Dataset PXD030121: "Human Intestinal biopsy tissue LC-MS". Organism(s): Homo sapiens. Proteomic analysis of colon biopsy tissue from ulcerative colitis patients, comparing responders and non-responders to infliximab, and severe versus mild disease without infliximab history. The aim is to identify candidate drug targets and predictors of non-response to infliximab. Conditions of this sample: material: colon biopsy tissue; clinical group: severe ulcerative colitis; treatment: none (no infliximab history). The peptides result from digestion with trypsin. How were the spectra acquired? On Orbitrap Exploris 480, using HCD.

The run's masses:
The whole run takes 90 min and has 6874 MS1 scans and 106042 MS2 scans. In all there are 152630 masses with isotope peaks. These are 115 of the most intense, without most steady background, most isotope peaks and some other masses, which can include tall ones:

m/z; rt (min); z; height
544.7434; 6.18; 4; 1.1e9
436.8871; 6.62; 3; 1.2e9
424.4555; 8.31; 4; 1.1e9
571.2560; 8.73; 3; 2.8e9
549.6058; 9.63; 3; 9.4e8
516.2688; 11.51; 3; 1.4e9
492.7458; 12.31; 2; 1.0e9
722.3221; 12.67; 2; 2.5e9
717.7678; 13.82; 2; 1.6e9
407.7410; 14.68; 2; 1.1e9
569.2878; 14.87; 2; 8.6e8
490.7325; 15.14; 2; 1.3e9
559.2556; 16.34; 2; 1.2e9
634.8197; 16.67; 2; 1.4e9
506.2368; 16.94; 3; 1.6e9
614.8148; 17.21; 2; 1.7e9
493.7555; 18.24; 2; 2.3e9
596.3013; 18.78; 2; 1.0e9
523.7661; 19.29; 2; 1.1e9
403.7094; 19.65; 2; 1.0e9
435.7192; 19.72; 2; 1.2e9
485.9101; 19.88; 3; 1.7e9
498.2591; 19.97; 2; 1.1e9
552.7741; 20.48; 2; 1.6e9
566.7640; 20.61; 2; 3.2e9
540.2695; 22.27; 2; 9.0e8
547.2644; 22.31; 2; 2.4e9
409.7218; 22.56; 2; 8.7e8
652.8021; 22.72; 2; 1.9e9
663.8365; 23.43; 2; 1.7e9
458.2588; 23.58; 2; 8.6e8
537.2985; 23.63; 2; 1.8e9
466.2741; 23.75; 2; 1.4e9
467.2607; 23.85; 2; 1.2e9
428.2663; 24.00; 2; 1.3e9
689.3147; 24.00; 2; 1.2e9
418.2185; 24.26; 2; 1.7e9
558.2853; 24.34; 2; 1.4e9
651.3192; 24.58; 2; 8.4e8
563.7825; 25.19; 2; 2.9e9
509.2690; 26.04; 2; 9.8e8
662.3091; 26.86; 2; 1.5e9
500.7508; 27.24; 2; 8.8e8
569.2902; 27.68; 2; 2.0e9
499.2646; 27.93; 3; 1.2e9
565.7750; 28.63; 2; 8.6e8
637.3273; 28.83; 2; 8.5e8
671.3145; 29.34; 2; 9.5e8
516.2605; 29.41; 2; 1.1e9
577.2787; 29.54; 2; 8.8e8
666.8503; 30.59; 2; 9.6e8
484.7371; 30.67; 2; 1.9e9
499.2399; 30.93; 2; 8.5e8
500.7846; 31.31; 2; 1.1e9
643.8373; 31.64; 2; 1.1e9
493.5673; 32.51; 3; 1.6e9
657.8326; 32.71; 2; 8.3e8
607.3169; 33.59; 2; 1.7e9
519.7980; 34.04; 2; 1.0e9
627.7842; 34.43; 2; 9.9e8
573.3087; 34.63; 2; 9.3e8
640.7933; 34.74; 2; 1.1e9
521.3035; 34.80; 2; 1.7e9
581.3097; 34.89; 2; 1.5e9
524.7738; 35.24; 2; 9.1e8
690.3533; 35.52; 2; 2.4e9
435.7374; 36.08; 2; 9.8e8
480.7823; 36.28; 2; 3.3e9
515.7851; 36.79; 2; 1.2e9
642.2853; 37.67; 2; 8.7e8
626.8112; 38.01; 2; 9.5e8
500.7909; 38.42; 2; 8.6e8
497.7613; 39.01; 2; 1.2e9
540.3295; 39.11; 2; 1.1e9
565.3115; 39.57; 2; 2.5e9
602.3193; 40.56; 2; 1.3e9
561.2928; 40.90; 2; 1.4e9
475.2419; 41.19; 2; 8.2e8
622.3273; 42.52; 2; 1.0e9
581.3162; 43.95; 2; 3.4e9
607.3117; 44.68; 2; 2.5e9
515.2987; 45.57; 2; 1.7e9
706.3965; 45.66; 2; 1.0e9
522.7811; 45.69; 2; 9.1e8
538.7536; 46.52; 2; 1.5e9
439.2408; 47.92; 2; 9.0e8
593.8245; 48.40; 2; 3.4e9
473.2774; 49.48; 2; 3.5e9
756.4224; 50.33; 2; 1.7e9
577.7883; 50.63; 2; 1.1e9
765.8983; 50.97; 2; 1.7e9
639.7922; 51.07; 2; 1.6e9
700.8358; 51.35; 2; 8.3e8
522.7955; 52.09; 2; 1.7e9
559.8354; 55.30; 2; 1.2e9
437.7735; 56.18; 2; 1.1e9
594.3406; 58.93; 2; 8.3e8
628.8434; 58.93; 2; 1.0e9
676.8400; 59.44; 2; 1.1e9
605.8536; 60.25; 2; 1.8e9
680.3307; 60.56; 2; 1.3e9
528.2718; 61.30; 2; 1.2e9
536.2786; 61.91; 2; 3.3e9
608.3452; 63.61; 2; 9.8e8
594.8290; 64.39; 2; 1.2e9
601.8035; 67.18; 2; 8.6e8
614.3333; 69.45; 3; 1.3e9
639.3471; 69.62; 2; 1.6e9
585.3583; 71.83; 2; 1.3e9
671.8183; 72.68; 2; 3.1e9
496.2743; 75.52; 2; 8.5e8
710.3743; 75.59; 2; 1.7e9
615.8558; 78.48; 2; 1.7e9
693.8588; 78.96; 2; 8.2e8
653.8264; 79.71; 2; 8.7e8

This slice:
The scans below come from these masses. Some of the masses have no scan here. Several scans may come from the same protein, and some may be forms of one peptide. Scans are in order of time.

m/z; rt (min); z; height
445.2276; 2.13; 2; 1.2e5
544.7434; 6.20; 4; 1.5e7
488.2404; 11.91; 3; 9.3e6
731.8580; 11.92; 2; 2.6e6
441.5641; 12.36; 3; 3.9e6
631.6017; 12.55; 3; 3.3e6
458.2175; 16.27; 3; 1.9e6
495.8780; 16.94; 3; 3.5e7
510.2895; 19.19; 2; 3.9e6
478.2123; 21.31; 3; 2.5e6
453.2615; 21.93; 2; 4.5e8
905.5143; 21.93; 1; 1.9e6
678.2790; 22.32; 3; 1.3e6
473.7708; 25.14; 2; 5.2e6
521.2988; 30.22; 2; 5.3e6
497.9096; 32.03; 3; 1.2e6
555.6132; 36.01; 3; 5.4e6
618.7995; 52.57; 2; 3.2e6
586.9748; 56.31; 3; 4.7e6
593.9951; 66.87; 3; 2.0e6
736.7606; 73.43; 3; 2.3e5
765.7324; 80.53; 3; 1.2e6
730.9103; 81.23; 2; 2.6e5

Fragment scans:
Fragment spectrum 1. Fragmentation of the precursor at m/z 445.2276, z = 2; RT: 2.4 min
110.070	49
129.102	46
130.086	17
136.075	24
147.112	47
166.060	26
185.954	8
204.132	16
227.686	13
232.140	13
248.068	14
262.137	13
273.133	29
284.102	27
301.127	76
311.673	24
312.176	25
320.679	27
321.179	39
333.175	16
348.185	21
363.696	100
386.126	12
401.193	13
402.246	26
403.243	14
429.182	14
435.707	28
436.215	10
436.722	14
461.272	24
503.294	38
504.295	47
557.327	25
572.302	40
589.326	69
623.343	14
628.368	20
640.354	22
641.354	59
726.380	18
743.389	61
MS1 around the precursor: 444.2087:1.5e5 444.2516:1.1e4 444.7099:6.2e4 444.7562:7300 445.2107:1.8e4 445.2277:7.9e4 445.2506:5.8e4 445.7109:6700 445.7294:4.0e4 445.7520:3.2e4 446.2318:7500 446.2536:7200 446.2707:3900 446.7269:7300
Rank 1: YHQIGSGK (0.99)
Fragment ions:
363.696,y7++
301.127,b2
589.326,y6
110.070,H immonium
147.112,y1
129.102,y1-H2O
572.302,y6-NH3
273.133,a2
136.075,Y immonium
461.272,y5
348.185,y4
726.380,y7
130.086,y1-NH3
204.132,y2
429.182,b3
401.193,a3
436.215,parent-H2O++

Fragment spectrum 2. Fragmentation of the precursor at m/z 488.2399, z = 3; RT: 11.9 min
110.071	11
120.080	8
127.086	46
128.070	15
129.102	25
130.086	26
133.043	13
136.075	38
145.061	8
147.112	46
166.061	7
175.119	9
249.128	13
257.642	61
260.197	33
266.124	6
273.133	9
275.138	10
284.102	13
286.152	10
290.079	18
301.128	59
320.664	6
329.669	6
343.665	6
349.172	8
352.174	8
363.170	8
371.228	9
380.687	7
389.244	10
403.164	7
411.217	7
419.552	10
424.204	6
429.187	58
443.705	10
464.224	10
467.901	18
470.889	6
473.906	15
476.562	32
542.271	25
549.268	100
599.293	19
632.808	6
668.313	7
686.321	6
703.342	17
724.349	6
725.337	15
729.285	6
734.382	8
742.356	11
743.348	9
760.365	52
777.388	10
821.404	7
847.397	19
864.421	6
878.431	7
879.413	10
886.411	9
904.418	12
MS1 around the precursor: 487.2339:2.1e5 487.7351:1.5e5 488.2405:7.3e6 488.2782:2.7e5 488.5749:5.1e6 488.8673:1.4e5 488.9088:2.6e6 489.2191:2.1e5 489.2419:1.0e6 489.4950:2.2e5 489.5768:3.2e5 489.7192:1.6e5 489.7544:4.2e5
Compared with scan 1, this peptide measures about 573.26 Da heavier. The peaks in common include that scan's b2, b3 and y1. Moved by the same mass: scan 1's y2 to 777.388 (y6 here).
Rank 1: YHQIGSGK(+43.01)C(+57.02)EIK (0.90)
Fragment ions:
549.268,y4
301.128,b2
429.187,b3
760.365,y6-NH3
147.112,y1
136.075,Y immonium
260.197,y2
130.086,y1-NH3
129.102,y1-H2O
542.271,b4
599.293,b5
847.397,y7-NH3
290.079,internal C(+57.02)E
703.342,y5-NH3
725.337,b7-H2O
133.043,C(cam) immonium
904.418,y8-NH3
110.071,H immonium
777.388,y6
275.138,y4++
743.348,b7
273.133,a2
371.228,y3-H2O
352.174,y5-NH3++
145.061,internal GS
363.170,b7-H2O++
403.164,internal C(+57.02)EI
380.687,y6-NH3++
668.313,b6-H2O
266.124,internal HQ
686.321,b6
424.204,y7-NH3++
864.421,y7
343.665,b6++

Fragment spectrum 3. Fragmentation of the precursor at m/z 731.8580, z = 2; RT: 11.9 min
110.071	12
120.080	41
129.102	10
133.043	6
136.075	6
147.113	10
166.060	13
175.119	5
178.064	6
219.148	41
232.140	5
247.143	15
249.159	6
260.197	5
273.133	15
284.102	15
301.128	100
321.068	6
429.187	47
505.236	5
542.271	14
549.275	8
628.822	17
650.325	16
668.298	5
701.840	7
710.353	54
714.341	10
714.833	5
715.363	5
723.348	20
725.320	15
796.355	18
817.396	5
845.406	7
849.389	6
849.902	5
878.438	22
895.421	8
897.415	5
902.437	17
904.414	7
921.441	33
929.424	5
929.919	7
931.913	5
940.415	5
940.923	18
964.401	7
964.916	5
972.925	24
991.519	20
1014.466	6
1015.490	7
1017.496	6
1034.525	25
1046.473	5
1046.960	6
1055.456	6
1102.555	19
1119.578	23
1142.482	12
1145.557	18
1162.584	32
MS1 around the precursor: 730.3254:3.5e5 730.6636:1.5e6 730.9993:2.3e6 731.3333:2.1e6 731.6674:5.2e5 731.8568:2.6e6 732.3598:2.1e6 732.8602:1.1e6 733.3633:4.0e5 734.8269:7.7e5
The same neutral mass as scan 2, in a different charge state and at about the same time. Shared peaks include that scan's b2, b3, b4, y1 and y2.
Rank 1: YHQIGSGK(+43.01)C(+57.02)EIK (0.85)
Fragment ions:
301.128,b2
429.187,b3
921.441,y8
1162.584,y10
1034.525,y9
723.348,parent-NH3++
1145.557,y10-NH3
650.325,y11++
273.133,a2
542.271,b4
110.071,H immonium
147.113,y1
129.102,y1-H2O
904.414,y8-NH3
1017.496,y9-NH3
133.043,C(cam) immonium
136.075,Y immonium
897.415,b8-NH3
260.197,y2

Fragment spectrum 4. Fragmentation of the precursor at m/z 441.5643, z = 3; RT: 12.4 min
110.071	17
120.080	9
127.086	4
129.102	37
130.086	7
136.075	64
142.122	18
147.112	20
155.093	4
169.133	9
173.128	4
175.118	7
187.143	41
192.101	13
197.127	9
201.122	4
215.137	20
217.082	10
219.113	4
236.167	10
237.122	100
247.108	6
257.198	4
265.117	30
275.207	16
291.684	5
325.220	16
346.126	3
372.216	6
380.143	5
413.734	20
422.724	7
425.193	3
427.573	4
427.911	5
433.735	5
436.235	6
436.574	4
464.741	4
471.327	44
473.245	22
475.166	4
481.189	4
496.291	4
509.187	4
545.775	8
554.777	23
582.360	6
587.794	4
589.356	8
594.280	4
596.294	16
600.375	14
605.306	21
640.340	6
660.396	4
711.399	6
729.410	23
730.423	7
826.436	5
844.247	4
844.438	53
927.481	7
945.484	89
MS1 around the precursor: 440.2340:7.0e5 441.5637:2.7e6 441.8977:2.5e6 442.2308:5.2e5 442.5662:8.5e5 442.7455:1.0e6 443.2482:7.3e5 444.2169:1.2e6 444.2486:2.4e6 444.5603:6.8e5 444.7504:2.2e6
Rank 1: ITYTDEEPVKK (0.99)
Fragment ions:
237.122,internal TY-CO
945.484,y8
136.075,Y immonium
844.438,y7
471.327,y4
187.143,a2
129.102,y1-H2O
265.117,internal TY
729.410,y6
554.777,y9++
473.245,y8++
605.306,y10++
215.137,b2
147.112,y1
325.220,internal PVK
275.207,y2
596.294,y10-H2O++
600.375,y5
236.167,y4++
217.082,internal TD
197.127,b2-H2O
545.775,y9-H2O++
130.086,y1-NH3
422.724,y7++
927.481,y8-H2O
711.399,y6-H2O
247.108,internal TY-H2O
582.360,y5-H2O
380.143,internal YTD
826.436,y7-H2O
291.684,y5-H2O++
475.166,internal TDEE
594.280,b5
257.198,y2-H2O
509.187,internal YTDE
481.189,internal TYTD
346.126,internal TDE

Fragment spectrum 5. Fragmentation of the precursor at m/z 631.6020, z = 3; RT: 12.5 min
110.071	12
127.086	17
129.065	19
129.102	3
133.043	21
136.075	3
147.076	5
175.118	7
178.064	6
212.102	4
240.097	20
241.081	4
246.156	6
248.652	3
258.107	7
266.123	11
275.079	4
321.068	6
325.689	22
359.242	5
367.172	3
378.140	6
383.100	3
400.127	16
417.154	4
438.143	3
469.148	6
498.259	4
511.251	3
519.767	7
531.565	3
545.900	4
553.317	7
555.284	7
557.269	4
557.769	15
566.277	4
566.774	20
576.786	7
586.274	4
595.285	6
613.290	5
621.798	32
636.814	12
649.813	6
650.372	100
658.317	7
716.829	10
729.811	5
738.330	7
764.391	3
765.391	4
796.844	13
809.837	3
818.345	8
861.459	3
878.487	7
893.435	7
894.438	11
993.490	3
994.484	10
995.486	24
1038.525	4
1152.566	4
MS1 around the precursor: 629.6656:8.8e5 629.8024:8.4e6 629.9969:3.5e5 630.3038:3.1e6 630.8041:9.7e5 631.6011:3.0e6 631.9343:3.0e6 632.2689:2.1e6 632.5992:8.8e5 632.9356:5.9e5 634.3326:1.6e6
Rank 1: EQC(+57.02)C(+57.02)YNC(+57.02)GK(+43.01)PGHLAR (0.90)
Fragment ions:
650.372,y6
325.689,y6++
133.043,C(cam) immonium
240.097,b2-H2O
400.127,b3-H2O
110.071,H immonium
818.345,y13++
658.317,y11++
738.330,y12++
878.487,y8
519.767,y9++
258.107,b2
553.317,y5
576.786,y10++
175.118,y1
321.068,internal C(+57.02)C(+57.02)
649.813,y11-NH3++
246.156,y2
729.811,y12-NH3++
359.242,y3
1038.525,y9
1152.566,y10
275.079,internal NC(+57.02)
545.900,y13+++
241.081,b2-NH3
438.143,internal C(+57.02)YN
861.459,y8-NH3
136.075,Y immonium
809.837,y13-NH3++
248.652,y4++
511.251,y9-NH3++

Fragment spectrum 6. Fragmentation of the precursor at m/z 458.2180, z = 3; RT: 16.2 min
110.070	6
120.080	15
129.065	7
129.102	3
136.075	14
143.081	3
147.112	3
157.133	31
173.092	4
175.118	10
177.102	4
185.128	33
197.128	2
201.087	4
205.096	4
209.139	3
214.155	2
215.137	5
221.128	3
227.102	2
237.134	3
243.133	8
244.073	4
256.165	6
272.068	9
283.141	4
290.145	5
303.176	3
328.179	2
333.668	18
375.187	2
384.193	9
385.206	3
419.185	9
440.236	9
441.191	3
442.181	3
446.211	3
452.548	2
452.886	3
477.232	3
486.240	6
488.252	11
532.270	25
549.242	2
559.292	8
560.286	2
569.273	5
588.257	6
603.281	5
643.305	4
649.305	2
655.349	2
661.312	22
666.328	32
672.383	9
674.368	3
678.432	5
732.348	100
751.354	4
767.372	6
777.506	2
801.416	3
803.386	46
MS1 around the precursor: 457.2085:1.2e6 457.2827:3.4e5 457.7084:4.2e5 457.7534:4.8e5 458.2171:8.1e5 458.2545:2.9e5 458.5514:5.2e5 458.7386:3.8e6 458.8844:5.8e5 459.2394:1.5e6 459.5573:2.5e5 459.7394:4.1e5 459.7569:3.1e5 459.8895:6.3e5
Rank 1: QC(+57.02)LGFTPEHQR (0.99)
Fragment ions:
666.328,y5
333.668,y5++
120.080,F immonium
175.118,y1
272.068,b2-NH3
384.193,y6++
440.236,y3
588.257,b5-H2O
767.372,y6
486.240,y8++
110.070,H immonium
569.273,y4
441.191,b4-H2O
442.181,b4-NH3
477.232,y8-H2O++
303.176,y2
452.886,parent-NH3+++ isotope
649.305,y5-NH3
452.548,parent-NH3+++
375.187,y6-H2O++

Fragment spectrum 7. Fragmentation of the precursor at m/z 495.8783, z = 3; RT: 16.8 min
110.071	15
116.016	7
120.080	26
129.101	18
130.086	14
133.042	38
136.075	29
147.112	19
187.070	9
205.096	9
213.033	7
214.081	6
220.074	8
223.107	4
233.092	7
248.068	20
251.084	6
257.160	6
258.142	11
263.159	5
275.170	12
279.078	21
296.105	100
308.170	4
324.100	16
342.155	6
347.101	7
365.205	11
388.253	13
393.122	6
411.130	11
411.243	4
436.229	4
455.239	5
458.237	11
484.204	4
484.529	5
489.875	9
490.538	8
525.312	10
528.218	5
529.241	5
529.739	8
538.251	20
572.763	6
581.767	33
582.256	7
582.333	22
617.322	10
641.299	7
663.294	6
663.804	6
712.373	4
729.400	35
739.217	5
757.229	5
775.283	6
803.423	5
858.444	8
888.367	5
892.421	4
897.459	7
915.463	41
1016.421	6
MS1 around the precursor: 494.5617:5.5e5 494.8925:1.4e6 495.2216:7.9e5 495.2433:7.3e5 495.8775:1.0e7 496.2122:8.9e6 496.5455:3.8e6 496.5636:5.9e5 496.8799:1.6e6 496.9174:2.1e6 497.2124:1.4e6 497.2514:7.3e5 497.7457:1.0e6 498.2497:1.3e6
Rank 1: C(+57.02)YSC(+57.02)GEFGHIQK (0.99)
Fragment ions:
296.105,a2
915.463,y8
133.042,a1
729.400,y6
581.767,y10++
136.075,Y immonium
120.080,F immonium
582.333,y5
538.251,y9++
248.068,internal SC(+57.02)
147.112,y1
129.101,y1-H2O
324.100,b2
110.071,H immonium
130.086,y1-NH3
388.253,y3
275.170,y2
458.237,y8++
411.130,b3
258.142,y2-NH3
365.205,y6++
525.312,y4
489.875,parent-H2O+++
187.070,internal GE
205.096,internal FG
858.444,y7
220.074,internal SC(+57.02)-CO
529.739,y9-NH3++
347.101,internal C(+57.02)GE
897.459,y8-H2O
393.122,b3-H2O
257.160,y2-H2O
342.155,internal FGH
572.763,y10-H2O++
663.294,y11++
739.217,b6-H2O
529.241,y9-H2O++
757.229,b6
455.239,internal FGHI
263.159,y4++
712.373,y6-NH3
308.170,internal GHI
436.229,internal GHIQ

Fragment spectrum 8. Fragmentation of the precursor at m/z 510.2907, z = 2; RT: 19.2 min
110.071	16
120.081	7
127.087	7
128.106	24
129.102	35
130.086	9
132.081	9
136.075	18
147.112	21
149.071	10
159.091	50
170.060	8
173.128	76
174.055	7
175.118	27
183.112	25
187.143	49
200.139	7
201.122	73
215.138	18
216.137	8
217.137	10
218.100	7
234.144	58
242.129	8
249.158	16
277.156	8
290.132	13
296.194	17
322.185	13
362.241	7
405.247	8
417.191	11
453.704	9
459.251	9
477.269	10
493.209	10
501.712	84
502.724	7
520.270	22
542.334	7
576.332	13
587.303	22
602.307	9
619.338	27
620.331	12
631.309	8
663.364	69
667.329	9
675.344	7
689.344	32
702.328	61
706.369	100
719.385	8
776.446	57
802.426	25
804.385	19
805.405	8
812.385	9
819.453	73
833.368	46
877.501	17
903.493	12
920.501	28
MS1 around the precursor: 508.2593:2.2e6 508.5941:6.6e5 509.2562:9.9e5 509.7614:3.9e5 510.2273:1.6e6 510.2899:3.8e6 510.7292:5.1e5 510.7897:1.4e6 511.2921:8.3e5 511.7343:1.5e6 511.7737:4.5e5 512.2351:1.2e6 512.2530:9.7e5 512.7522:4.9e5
Rank 1: VTISVDK(+43.01)SK (0.90)
Fragment ions:
706.369,y6
173.128,a2
201.122,b2
819.453,y7
234.144,y2
187.143,internal TI-CO
129.102,y1-H2O
689.344,y6-NH3
920.501,y8
619.338,y5
802.426,y7-NH3
183.112,b2-H2O
520.270,y4
147.112,y1
215.138,internal TI
296.194,b3-H2O
130.086,y1-NH3
602.307,y5-NH3
405.247,y3

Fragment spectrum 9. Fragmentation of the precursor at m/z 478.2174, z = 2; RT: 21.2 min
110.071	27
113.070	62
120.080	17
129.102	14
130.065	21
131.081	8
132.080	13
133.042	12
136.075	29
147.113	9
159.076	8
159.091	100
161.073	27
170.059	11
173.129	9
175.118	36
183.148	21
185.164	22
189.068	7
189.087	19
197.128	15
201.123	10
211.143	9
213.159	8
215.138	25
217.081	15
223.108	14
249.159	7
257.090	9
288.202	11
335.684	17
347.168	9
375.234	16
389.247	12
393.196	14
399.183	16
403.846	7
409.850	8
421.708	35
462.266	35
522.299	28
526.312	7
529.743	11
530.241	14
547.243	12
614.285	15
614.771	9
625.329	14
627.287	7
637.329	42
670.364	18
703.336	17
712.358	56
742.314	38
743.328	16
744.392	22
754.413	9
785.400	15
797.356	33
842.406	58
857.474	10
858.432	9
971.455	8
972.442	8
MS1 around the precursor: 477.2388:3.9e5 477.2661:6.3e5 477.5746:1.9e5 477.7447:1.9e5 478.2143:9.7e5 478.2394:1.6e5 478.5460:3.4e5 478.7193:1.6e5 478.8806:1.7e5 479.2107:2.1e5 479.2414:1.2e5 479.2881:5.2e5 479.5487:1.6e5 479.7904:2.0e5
Rank 1: ASC(+57.02)DFSIR (0.99)
Fragment ions:
637.329,y5
175.118,y1
797.356,y6
522.299,y4
120.080,F immonium
399.183,y6++
375.234,y3
133.042,C(cam) immonium
288.202,y2
131.081,a2
159.076,b2

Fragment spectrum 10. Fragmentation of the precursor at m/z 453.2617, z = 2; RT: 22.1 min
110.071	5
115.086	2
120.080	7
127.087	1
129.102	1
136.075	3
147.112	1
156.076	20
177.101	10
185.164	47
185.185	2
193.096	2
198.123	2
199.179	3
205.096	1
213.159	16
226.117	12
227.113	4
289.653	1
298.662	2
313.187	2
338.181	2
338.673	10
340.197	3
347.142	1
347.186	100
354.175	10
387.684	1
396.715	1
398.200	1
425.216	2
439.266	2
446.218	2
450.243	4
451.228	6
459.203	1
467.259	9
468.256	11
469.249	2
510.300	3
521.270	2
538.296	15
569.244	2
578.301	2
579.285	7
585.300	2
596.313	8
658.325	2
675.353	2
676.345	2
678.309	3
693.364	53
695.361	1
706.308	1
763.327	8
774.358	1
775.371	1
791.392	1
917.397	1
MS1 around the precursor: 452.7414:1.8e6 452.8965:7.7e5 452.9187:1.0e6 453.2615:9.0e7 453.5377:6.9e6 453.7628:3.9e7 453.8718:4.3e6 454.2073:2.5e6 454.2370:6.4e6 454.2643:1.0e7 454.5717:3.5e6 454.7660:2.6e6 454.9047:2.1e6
Rank 1: LVPQQLAH (0.99)
Fragment ions:
347.186,y6++
693.364,y6
185.164,a2
156.076,y1
213.159,b2
538.296,internal PQQLA
226.117,y4-NH3++
468.256,y4
354.175,internal PQQ
338.673,y6-NH3++
467.259,internal PQQL
596.313,y5
579.285,y5-NH3
451.228,y4-NH3
110.071,H immonium
227.113,y2
450.243,y4-H2O
340.197,y3
313.187,internal QLA
298.662,y5++

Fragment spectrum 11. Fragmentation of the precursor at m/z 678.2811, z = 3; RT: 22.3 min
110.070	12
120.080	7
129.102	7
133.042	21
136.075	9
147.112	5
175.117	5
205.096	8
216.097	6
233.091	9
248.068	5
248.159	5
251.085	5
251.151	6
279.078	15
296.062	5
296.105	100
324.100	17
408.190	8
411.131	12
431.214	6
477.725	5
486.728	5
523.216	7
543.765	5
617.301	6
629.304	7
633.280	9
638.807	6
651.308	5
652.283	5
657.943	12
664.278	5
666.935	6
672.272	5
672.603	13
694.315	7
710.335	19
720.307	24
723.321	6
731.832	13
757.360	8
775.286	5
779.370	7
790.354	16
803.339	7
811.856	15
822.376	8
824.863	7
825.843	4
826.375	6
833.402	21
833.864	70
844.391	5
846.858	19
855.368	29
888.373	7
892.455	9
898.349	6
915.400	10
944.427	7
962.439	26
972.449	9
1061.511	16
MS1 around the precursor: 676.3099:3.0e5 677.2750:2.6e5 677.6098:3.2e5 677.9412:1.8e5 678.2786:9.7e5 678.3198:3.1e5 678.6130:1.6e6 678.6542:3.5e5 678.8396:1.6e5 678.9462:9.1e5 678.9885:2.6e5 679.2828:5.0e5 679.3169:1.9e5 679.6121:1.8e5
Rank 1: none found

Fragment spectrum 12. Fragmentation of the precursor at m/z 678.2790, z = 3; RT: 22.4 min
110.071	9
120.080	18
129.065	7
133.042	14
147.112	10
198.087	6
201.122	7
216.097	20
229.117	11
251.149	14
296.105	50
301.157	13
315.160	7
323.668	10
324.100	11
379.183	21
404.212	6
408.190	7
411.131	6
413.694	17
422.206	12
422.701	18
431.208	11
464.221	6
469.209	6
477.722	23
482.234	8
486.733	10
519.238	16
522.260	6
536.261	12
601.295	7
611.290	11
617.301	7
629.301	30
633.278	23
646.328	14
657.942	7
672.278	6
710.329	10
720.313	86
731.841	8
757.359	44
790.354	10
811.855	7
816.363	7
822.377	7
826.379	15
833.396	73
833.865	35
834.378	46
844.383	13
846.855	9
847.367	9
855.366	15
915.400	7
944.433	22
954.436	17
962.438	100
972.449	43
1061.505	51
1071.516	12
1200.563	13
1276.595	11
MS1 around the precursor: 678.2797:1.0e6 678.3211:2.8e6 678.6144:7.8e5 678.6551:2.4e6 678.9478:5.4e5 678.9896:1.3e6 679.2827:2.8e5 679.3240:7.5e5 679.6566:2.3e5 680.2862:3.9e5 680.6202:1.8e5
Rank 1: C(+57.02)YSC(+57.02)GEFGHIQK(+43.01)DC(+57.02)TK (0.40)
Fragment ions:
296.105,a2
120.080,F immonium
855.366,y14++
133.042,a1
324.100,b2
1276.595,y10
147.112,y1
110.071,H immonium
846.855,y14-NH3++
731.841,y12++
811.855,y13++
822.377,y6
408.190,y3
672.278,parent-H2O+++
411.131,b3

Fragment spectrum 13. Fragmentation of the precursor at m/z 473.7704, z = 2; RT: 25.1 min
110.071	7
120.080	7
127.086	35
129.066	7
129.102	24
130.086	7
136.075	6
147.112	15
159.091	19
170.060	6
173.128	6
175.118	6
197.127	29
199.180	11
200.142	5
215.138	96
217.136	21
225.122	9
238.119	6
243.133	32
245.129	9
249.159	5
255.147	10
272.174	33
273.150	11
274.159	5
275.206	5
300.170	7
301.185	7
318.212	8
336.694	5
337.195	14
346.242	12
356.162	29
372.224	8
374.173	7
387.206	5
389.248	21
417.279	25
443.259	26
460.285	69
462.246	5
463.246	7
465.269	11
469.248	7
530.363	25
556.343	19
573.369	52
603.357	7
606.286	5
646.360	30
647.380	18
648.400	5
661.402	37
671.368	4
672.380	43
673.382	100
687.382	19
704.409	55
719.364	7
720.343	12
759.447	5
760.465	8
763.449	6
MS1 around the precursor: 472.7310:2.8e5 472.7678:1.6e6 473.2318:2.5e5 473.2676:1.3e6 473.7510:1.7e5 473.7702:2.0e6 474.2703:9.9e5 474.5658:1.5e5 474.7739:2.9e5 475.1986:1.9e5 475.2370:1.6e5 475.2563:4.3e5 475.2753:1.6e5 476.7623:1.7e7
Rank 1: EIMLAAK(+43.01)K (0.90)
Fragment ions:
215.138,a2
460.285,y4
704.409,y6
573.369,y5
243.133,b2
356.162,b3-H2O
443.259,y4-NH3
129.102,y1-H2O
217.136,internal IM-CO
389.248,y3
687.382,y6-NH3
556.343,y5-NH3
147.112,y1
245.129,internal IM
225.122,b2-H2O
318.212,y2
372.224,y3-NH3
469.248,b4-H2O
374.173,b3
301.185,y2-NH3
130.086,y1-NH3
387.206,internal MLAA

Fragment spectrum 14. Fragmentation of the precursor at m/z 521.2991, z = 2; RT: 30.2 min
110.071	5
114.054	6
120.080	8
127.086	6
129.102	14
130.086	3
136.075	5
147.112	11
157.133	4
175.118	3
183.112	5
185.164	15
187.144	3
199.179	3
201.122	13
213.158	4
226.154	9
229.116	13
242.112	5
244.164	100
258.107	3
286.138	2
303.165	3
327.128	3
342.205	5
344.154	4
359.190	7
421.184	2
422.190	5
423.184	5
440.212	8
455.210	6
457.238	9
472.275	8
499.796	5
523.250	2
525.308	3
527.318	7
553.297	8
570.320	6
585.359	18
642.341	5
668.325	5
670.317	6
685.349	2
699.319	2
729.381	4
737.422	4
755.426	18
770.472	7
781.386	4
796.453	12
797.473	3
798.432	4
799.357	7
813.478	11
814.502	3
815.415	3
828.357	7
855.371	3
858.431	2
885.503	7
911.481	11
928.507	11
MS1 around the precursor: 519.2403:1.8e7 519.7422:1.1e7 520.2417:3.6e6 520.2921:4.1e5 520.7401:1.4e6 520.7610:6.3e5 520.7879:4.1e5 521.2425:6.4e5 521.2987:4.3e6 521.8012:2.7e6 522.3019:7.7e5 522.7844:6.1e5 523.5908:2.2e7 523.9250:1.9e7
Rank 1: LDGK(+43.01)LIDPK (0.90)
Fragment ions:
244.164,y2
585.359,y5
129.102,y1-H2O
229.116,b2
201.122,a2
796.453,y7-NH3
911.481,y8-NH3
147.112,y1
813.478,y7
928.507,y8
226.154,y2-H2O
457.238,b4
553.297,b5-NH3
440.212,b4-NH3
472.275,y4
359.190,y3
570.320,b5
342.205,b6++
344.154,internal DGK(+43.01)
798.432,b7
130.086,y1-NH3
286.138,b3

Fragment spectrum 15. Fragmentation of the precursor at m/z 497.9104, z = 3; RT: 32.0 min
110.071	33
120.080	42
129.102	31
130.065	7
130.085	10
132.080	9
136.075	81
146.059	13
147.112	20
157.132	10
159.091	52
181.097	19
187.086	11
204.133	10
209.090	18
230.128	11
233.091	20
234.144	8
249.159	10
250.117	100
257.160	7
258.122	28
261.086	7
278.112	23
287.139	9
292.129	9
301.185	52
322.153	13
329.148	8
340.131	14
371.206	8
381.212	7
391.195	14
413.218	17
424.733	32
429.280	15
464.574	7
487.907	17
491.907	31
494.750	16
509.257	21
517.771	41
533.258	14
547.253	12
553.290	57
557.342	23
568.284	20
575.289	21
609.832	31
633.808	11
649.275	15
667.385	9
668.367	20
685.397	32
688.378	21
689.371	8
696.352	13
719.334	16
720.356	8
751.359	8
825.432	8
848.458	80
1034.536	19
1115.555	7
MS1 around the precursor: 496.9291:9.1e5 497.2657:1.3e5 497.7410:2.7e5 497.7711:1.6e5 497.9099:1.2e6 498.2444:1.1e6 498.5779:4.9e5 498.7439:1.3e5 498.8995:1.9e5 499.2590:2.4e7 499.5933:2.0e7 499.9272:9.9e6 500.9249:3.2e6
Rank 1: QPMFYHLGHFSK (0.99)
Fragment ions:
136.075,Y immonium
120.080,F immonium
110.071,H immonium
491.907,parent-H2O+++
129.102,y1-H2O
688.378,y6
575.289,y5
147.112,y1
568.284,y9++
209.090,b2-NH3
413.218,y7++
494.750,y8++
649.275,b5-H2O
340.131,b3-NH3
547.253,b9-H2O++
633.808,y10++
130.085,y1-NH3
825.432,y7
234.144,y2
381.212,y3

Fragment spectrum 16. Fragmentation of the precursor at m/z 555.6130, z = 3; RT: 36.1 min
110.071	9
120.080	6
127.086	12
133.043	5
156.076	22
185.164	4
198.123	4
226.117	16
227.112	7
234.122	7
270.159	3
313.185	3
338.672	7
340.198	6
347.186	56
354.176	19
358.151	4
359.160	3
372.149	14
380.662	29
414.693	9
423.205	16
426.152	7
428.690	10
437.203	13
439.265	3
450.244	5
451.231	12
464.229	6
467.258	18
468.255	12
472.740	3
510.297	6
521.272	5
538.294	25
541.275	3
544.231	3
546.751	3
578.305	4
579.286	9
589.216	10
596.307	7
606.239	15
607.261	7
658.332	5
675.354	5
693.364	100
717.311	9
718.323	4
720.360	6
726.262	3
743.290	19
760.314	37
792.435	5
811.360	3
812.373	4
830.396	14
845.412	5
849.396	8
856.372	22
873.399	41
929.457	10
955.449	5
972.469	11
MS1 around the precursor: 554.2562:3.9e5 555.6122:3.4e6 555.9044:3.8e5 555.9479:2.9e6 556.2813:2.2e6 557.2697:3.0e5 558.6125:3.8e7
Relative to scan 10, the neutral mass is about 759.31 Da heavier. Recurring here: scan 10's y1, y2, y3, y4, y5, y6 and y6++. Moved by the same mass: scan 10's b2 to 972.469 (b8 here).
Rank 1: C(+57.02)GAHYK(+43.01)LVPQQLAH (0.90)
Fragment ions:
693.364,y6
347.186,y6++
873.399,b7
760.314,b6
380.662,b6++
538.294,internal PQQLA
856.372,b7-NH3
156.076,y1
354.176,internal PQQ
743.290,b6-NH3
467.258,internal PQQL
226.117,y4-NH3++
372.149,b6-NH3++
437.203,b7++
451.231,y4-NH3
468.255,y4
972.469,b8
428.690,b7-NH3++
589.216,b5
579.286,y5-NH3
110.071,H immonium
596.307,y5
227.112,y2
338.672,y6-NH3++
426.152,b4
340.198,y3
133.043,a1
450.244,y4-H2O
955.449,b8-NH3
792.435,y7
313.185,internal QLA

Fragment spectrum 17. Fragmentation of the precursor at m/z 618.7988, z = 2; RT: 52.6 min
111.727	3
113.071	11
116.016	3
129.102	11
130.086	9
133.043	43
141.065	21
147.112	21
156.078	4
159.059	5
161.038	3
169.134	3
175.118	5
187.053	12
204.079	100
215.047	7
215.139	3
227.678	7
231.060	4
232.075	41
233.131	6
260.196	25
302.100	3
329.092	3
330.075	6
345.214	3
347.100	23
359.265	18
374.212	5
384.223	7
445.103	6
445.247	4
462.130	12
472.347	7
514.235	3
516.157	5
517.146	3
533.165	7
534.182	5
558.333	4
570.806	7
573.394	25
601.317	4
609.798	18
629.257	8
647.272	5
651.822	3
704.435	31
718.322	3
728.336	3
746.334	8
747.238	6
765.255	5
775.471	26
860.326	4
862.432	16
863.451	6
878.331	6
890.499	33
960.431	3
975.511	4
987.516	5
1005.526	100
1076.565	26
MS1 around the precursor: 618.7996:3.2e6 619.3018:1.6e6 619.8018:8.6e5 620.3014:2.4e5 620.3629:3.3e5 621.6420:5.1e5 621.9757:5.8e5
Rank 1: C(+57.02)ADDAMTLVLK (0.99)
Fragment ions:
204.079,a2
1005.526,y9
133.043,a1
232.075,b2
890.499,y8
704.435,y6
775.471,y7
1076.565,y10
260.196,y2
573.394,y5
347.100,b3
147.112,y1
609.798,parent-H2O++
359.265,y3
462.130,b4
129.102,y1-H2O
130.086,y1-NH3
472.347,y4
533.165,b5
747.238,b7-H2O
878.331,b8
987.516,y9-H2O
765.255,b7
860.326,b8-H2O
445.247,internal MTLV
231.060,internal DD
329.092,b3-H2O
215.139,internal TL

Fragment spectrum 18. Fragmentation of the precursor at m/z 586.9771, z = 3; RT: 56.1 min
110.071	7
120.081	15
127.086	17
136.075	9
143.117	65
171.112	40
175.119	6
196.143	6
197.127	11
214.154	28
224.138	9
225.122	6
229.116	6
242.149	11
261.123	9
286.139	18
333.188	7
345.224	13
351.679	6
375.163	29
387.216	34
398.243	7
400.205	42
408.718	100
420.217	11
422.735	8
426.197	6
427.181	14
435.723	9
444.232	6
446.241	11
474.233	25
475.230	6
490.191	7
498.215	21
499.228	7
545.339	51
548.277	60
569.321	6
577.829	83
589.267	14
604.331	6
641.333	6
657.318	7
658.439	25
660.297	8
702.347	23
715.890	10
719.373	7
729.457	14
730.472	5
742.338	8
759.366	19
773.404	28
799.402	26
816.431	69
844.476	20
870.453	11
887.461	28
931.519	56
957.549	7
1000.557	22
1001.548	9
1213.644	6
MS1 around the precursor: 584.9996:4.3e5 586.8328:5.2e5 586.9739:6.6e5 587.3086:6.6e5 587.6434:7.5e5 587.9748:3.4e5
Rank 1: GLDPYNVLAPK(+43.01)GASGTR (0.90)
Fragment ions:
408.718,y8++
816.431,y8
143.117,a2
548.277,y6
400.205,y8-NH3++
171.112,b2
375.163,internal PYN
887.461,y9
799.402,y8-NH3
474.233,y5-NH3
702.347,y7-NH3
1000.557,y10
759.366,b7
286.139,b3
420.217,y4
870.453,y9-NH3
136.075,Y immonium
261.123,internal PY
435.723,y9-NH3++
742.338,b7-NH3
660.297,b6
719.373,y7
333.188,y3
490.191,internal DPYN
229.116,internal LD
444.232,y9++
1213.644,y12
175.119,y1
351.679,y7-NH3++

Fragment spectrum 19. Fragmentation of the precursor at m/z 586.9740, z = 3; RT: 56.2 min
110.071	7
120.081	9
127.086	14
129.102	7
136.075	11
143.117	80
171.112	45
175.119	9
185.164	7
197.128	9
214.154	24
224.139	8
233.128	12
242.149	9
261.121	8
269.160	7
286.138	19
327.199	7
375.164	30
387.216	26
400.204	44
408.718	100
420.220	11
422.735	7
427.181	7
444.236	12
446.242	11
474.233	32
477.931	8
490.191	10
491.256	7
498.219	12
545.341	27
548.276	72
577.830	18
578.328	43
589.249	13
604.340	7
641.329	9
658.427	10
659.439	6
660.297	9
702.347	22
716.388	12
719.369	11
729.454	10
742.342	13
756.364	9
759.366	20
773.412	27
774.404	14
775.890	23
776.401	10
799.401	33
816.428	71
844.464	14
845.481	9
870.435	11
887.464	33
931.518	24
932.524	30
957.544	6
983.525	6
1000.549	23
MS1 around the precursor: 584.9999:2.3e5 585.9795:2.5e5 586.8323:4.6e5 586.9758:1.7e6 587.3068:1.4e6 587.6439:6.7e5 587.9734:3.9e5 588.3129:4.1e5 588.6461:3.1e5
Same precursor as scan 18 and at about the same time. Shared peaks include scan 18's y1, y4, y6, y8, y8++, y9, y9++ and y10.
Rank 1: GLDPYNVLAPK(+43.01)GASGTR (0.90)
Fragment ions:
408.718,y8++
143.117,a2
548.276,y6
816.428,y8
171.112,b2
400.204,y8-NH3++
887.464,y9
799.401,y8-NH3
474.233,y5-NH3
375.164,internal PYN
1000.549,y10
702.347,y7-NH3
759.366,b7
286.138,b3
742.342,b7-NH3
444.236,y9++
233.128,internal PY-CO
136.075,Y immonium
420.220,y4
870.435,y9-NH3
490.191,internal DPYN
175.119,y1
660.297,b6
261.121,internal PY
491.256,y5
269.160,internal PK(+43.01)
327.199,internal NVL
983.525,y10-NH3

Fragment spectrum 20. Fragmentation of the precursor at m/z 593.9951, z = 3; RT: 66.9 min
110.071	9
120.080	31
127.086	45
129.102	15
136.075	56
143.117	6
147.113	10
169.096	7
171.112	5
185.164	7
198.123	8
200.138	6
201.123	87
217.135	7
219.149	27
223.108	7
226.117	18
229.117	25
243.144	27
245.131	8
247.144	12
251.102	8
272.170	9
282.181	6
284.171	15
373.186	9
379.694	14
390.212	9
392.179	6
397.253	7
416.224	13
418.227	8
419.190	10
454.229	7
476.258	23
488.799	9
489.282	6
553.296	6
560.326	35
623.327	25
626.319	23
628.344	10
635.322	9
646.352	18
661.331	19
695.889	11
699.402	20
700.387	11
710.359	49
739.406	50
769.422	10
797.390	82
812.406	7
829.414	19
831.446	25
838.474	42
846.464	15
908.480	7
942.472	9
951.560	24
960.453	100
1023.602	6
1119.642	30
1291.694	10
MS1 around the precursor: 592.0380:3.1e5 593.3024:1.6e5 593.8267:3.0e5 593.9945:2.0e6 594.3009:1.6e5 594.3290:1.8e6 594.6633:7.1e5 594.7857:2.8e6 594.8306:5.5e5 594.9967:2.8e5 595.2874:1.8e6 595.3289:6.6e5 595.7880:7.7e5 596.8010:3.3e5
Rank 1: (+43.01)-AKFVGDPALVLNDIHK (0.55) / AK(+43.01)FVGDPALVLNDIHK (0.30)
Fragment ions, taking the likeliest candidate:
739.406,y6
838.474,y7
560.326,y10++
120.080,F immonium
1119.642,y10
243.144,b2
951.560,y8
626.319,y5
661.331,b6
829.414,b8
226.117,b2-NH3
646.352,y12++
129.102,y1-H2O
284.171,y2
379.694,b7++
695.889,y13++
147.113,y1
769.422,y14++
419.190,internal FVGD
1291.694,y12
110.071,H immonium
390.212,b3
373.186,b3-NH3
397.253,y3
282.181,internal PAL
489.282,b4

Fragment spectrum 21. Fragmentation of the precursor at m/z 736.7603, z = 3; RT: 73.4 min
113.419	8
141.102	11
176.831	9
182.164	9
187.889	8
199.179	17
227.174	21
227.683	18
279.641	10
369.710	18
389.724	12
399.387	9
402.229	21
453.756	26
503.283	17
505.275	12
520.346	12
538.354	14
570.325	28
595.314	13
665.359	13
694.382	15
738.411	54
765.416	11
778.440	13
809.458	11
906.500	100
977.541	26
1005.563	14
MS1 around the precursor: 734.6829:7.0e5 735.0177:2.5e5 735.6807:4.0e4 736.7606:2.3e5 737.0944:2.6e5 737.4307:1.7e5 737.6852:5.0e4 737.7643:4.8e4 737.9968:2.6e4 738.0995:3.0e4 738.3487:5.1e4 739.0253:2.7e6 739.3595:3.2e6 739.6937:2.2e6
Rank 1: ILPTLPQQLQVAPAPAPAPGTK (0.90)
Fragment ions:
906.500,y10
738.411,y8
570.325,y6
453.756,y10++
977.541,y11
402.229,y4
227.174,b2
369.710,y8++
199.179,a2
694.382,internal PQQLQV
538.354,b5
778.440,y16-H2O++
665.359,internal PTLPQQ
595.314,internal PQQLQ
520.346,b5-H2O
505.275,internal PAPAPA
809.458,y9

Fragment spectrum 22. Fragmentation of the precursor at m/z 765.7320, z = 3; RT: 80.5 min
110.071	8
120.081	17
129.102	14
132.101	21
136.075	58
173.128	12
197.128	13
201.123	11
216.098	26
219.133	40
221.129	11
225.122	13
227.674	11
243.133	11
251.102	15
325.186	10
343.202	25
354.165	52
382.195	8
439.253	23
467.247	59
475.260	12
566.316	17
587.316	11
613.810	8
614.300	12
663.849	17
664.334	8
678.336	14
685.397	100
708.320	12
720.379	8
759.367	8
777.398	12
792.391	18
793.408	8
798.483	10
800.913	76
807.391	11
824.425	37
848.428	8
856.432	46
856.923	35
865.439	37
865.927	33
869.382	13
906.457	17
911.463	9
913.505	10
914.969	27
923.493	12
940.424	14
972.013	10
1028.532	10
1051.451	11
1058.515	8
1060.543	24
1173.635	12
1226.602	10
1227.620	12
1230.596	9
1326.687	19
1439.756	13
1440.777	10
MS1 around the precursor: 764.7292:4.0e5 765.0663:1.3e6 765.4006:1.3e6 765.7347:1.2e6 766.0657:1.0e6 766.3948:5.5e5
Rank 1: (-17.03)-QLELVEPSGWIHVPLTDNHK (0.90)
Fragment ions:
800.913,y14++
467.247,b4
354.165,b3
856.432,y15-H2O++
824.425,y7
865.439,y15++
856.923,y15-NH3++
914.969,y16++
1060.543,y9
439.253,a4
792.391,y14-NH3++
566.316,b5
906.457,y8-NH3
129.102,y1-H2O
678.336,b6-NH3
225.122,b2
197.128,a2
923.493,y8
1173.635,y10
807.391,y7-NH3
587.316,y10++
243.133,internal LE
110.071,H immonium

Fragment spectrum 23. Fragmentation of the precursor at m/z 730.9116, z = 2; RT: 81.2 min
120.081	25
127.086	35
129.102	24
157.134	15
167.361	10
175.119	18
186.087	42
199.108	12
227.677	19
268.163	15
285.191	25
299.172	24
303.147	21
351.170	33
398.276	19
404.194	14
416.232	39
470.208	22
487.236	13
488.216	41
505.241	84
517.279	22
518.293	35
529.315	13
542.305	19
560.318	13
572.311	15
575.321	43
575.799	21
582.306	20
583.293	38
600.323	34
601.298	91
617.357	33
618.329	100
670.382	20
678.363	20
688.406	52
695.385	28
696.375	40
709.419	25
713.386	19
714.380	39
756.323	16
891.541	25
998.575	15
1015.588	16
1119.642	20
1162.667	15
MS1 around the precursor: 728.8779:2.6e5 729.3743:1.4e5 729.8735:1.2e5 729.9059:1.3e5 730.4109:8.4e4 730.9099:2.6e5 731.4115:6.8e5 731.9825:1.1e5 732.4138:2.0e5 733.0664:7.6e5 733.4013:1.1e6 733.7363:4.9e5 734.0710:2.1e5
Rank 1: ANLFNK(+43.01)LVTELR (0.85)
Fragment ions:
186.087,b2
518.293,y4
617.357,y5
120.081,F immonium
299.172,b3
175.119,y1
1015.588,y8
1162.667,y9

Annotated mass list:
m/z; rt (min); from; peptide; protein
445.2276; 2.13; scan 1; YHQIGSGK; HNRNPDL
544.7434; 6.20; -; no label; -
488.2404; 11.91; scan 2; YHQIGSGK(+43.01)C(+57.02)EIK; HNRNPDL
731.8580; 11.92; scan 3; YHQIGSGK(+43.01)C(+57.02)EIK; HNRNPDL
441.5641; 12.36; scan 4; ITYTDEEPVKK; HNRNPDL
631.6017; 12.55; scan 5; EQC(+57.02)C(+57.02)YNC(+57.02)GK(+43.01)PGHLAR; CNBP
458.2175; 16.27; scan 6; QC(+57.02)LGFTPEHQR; GBA1
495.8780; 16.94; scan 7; C(+57.02)YSC(+57.02)GEFGHIQK; CNBP
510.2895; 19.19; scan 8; VTISVDK(+43.01)SK; IGHV4-4
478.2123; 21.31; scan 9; ASC(+57.02)DFSIR; GBA1
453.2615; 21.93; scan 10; LVPQQLAH; COX5B
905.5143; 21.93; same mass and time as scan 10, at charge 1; LVPQQLAH; COX5B
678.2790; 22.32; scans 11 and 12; C(+57.02)YSC(+57.02)GEFGHIQK(+43.01)DC(+57.02)TK (only a guess); CNBP, if the peptide is right
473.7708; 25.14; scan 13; EIMLAAK(+43.01)K; COX5B
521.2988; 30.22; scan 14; LDGK(+43.01)LIDPK; HNRNPDL
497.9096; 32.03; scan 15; QPMFYHLGHFSK; GBA1
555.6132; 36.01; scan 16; C(+57.02)GAHYK(+43.01)LVPQQLAH; COX5B
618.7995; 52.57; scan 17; C(+57.02)ADDAMTLVLK; ENG
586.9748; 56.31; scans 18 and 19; GLDPYNVLAPK(+43.01)GASGTR; COX5B
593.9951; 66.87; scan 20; (+43.01)-AKFVGDPALVLNDIHK (site uncertain); DAG1
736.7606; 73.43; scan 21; ILPTLPQQLQVAPAPAPAPGTK; CIC
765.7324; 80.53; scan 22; (-17.03)-QLELVEPSGWIHVPLTDNHK; ANAPC10
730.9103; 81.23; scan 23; ANLFNK(+43.01)LVTELR; APOB

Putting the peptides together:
- Scans 1, 2, 3, 4 and 14: 4 peptides of Heterogeneous nuclear ribonucleoprotein D-like (HNRNPDL, O14979). These scans cover residues 213-221, 279-289 and 295-306 of its 420 residues.
- Scans 5 and 7: 2 peptides of CCHC-type zinc finger nucleic acid binding protein (CNBP, P62633). These scans cover residues 95-109 and 119-130 of its 177 residues. Scan 12 may belong here too.
- Scans 6, 9 and 15: 3 peptides of Lysosomal acid glucosylceramidase (GBA1, P04062). These scans cover residues 163-170, 286-296 and 453-464 of its 536 residues.
- Scans 10, 13, 16, 18 and 19: 4 peptides of Cytochrome c oxidase subunit 5B, mitochondrial (COX5B, P10606). These scans cover residues 50-74 and 116-129 of its 129 residues.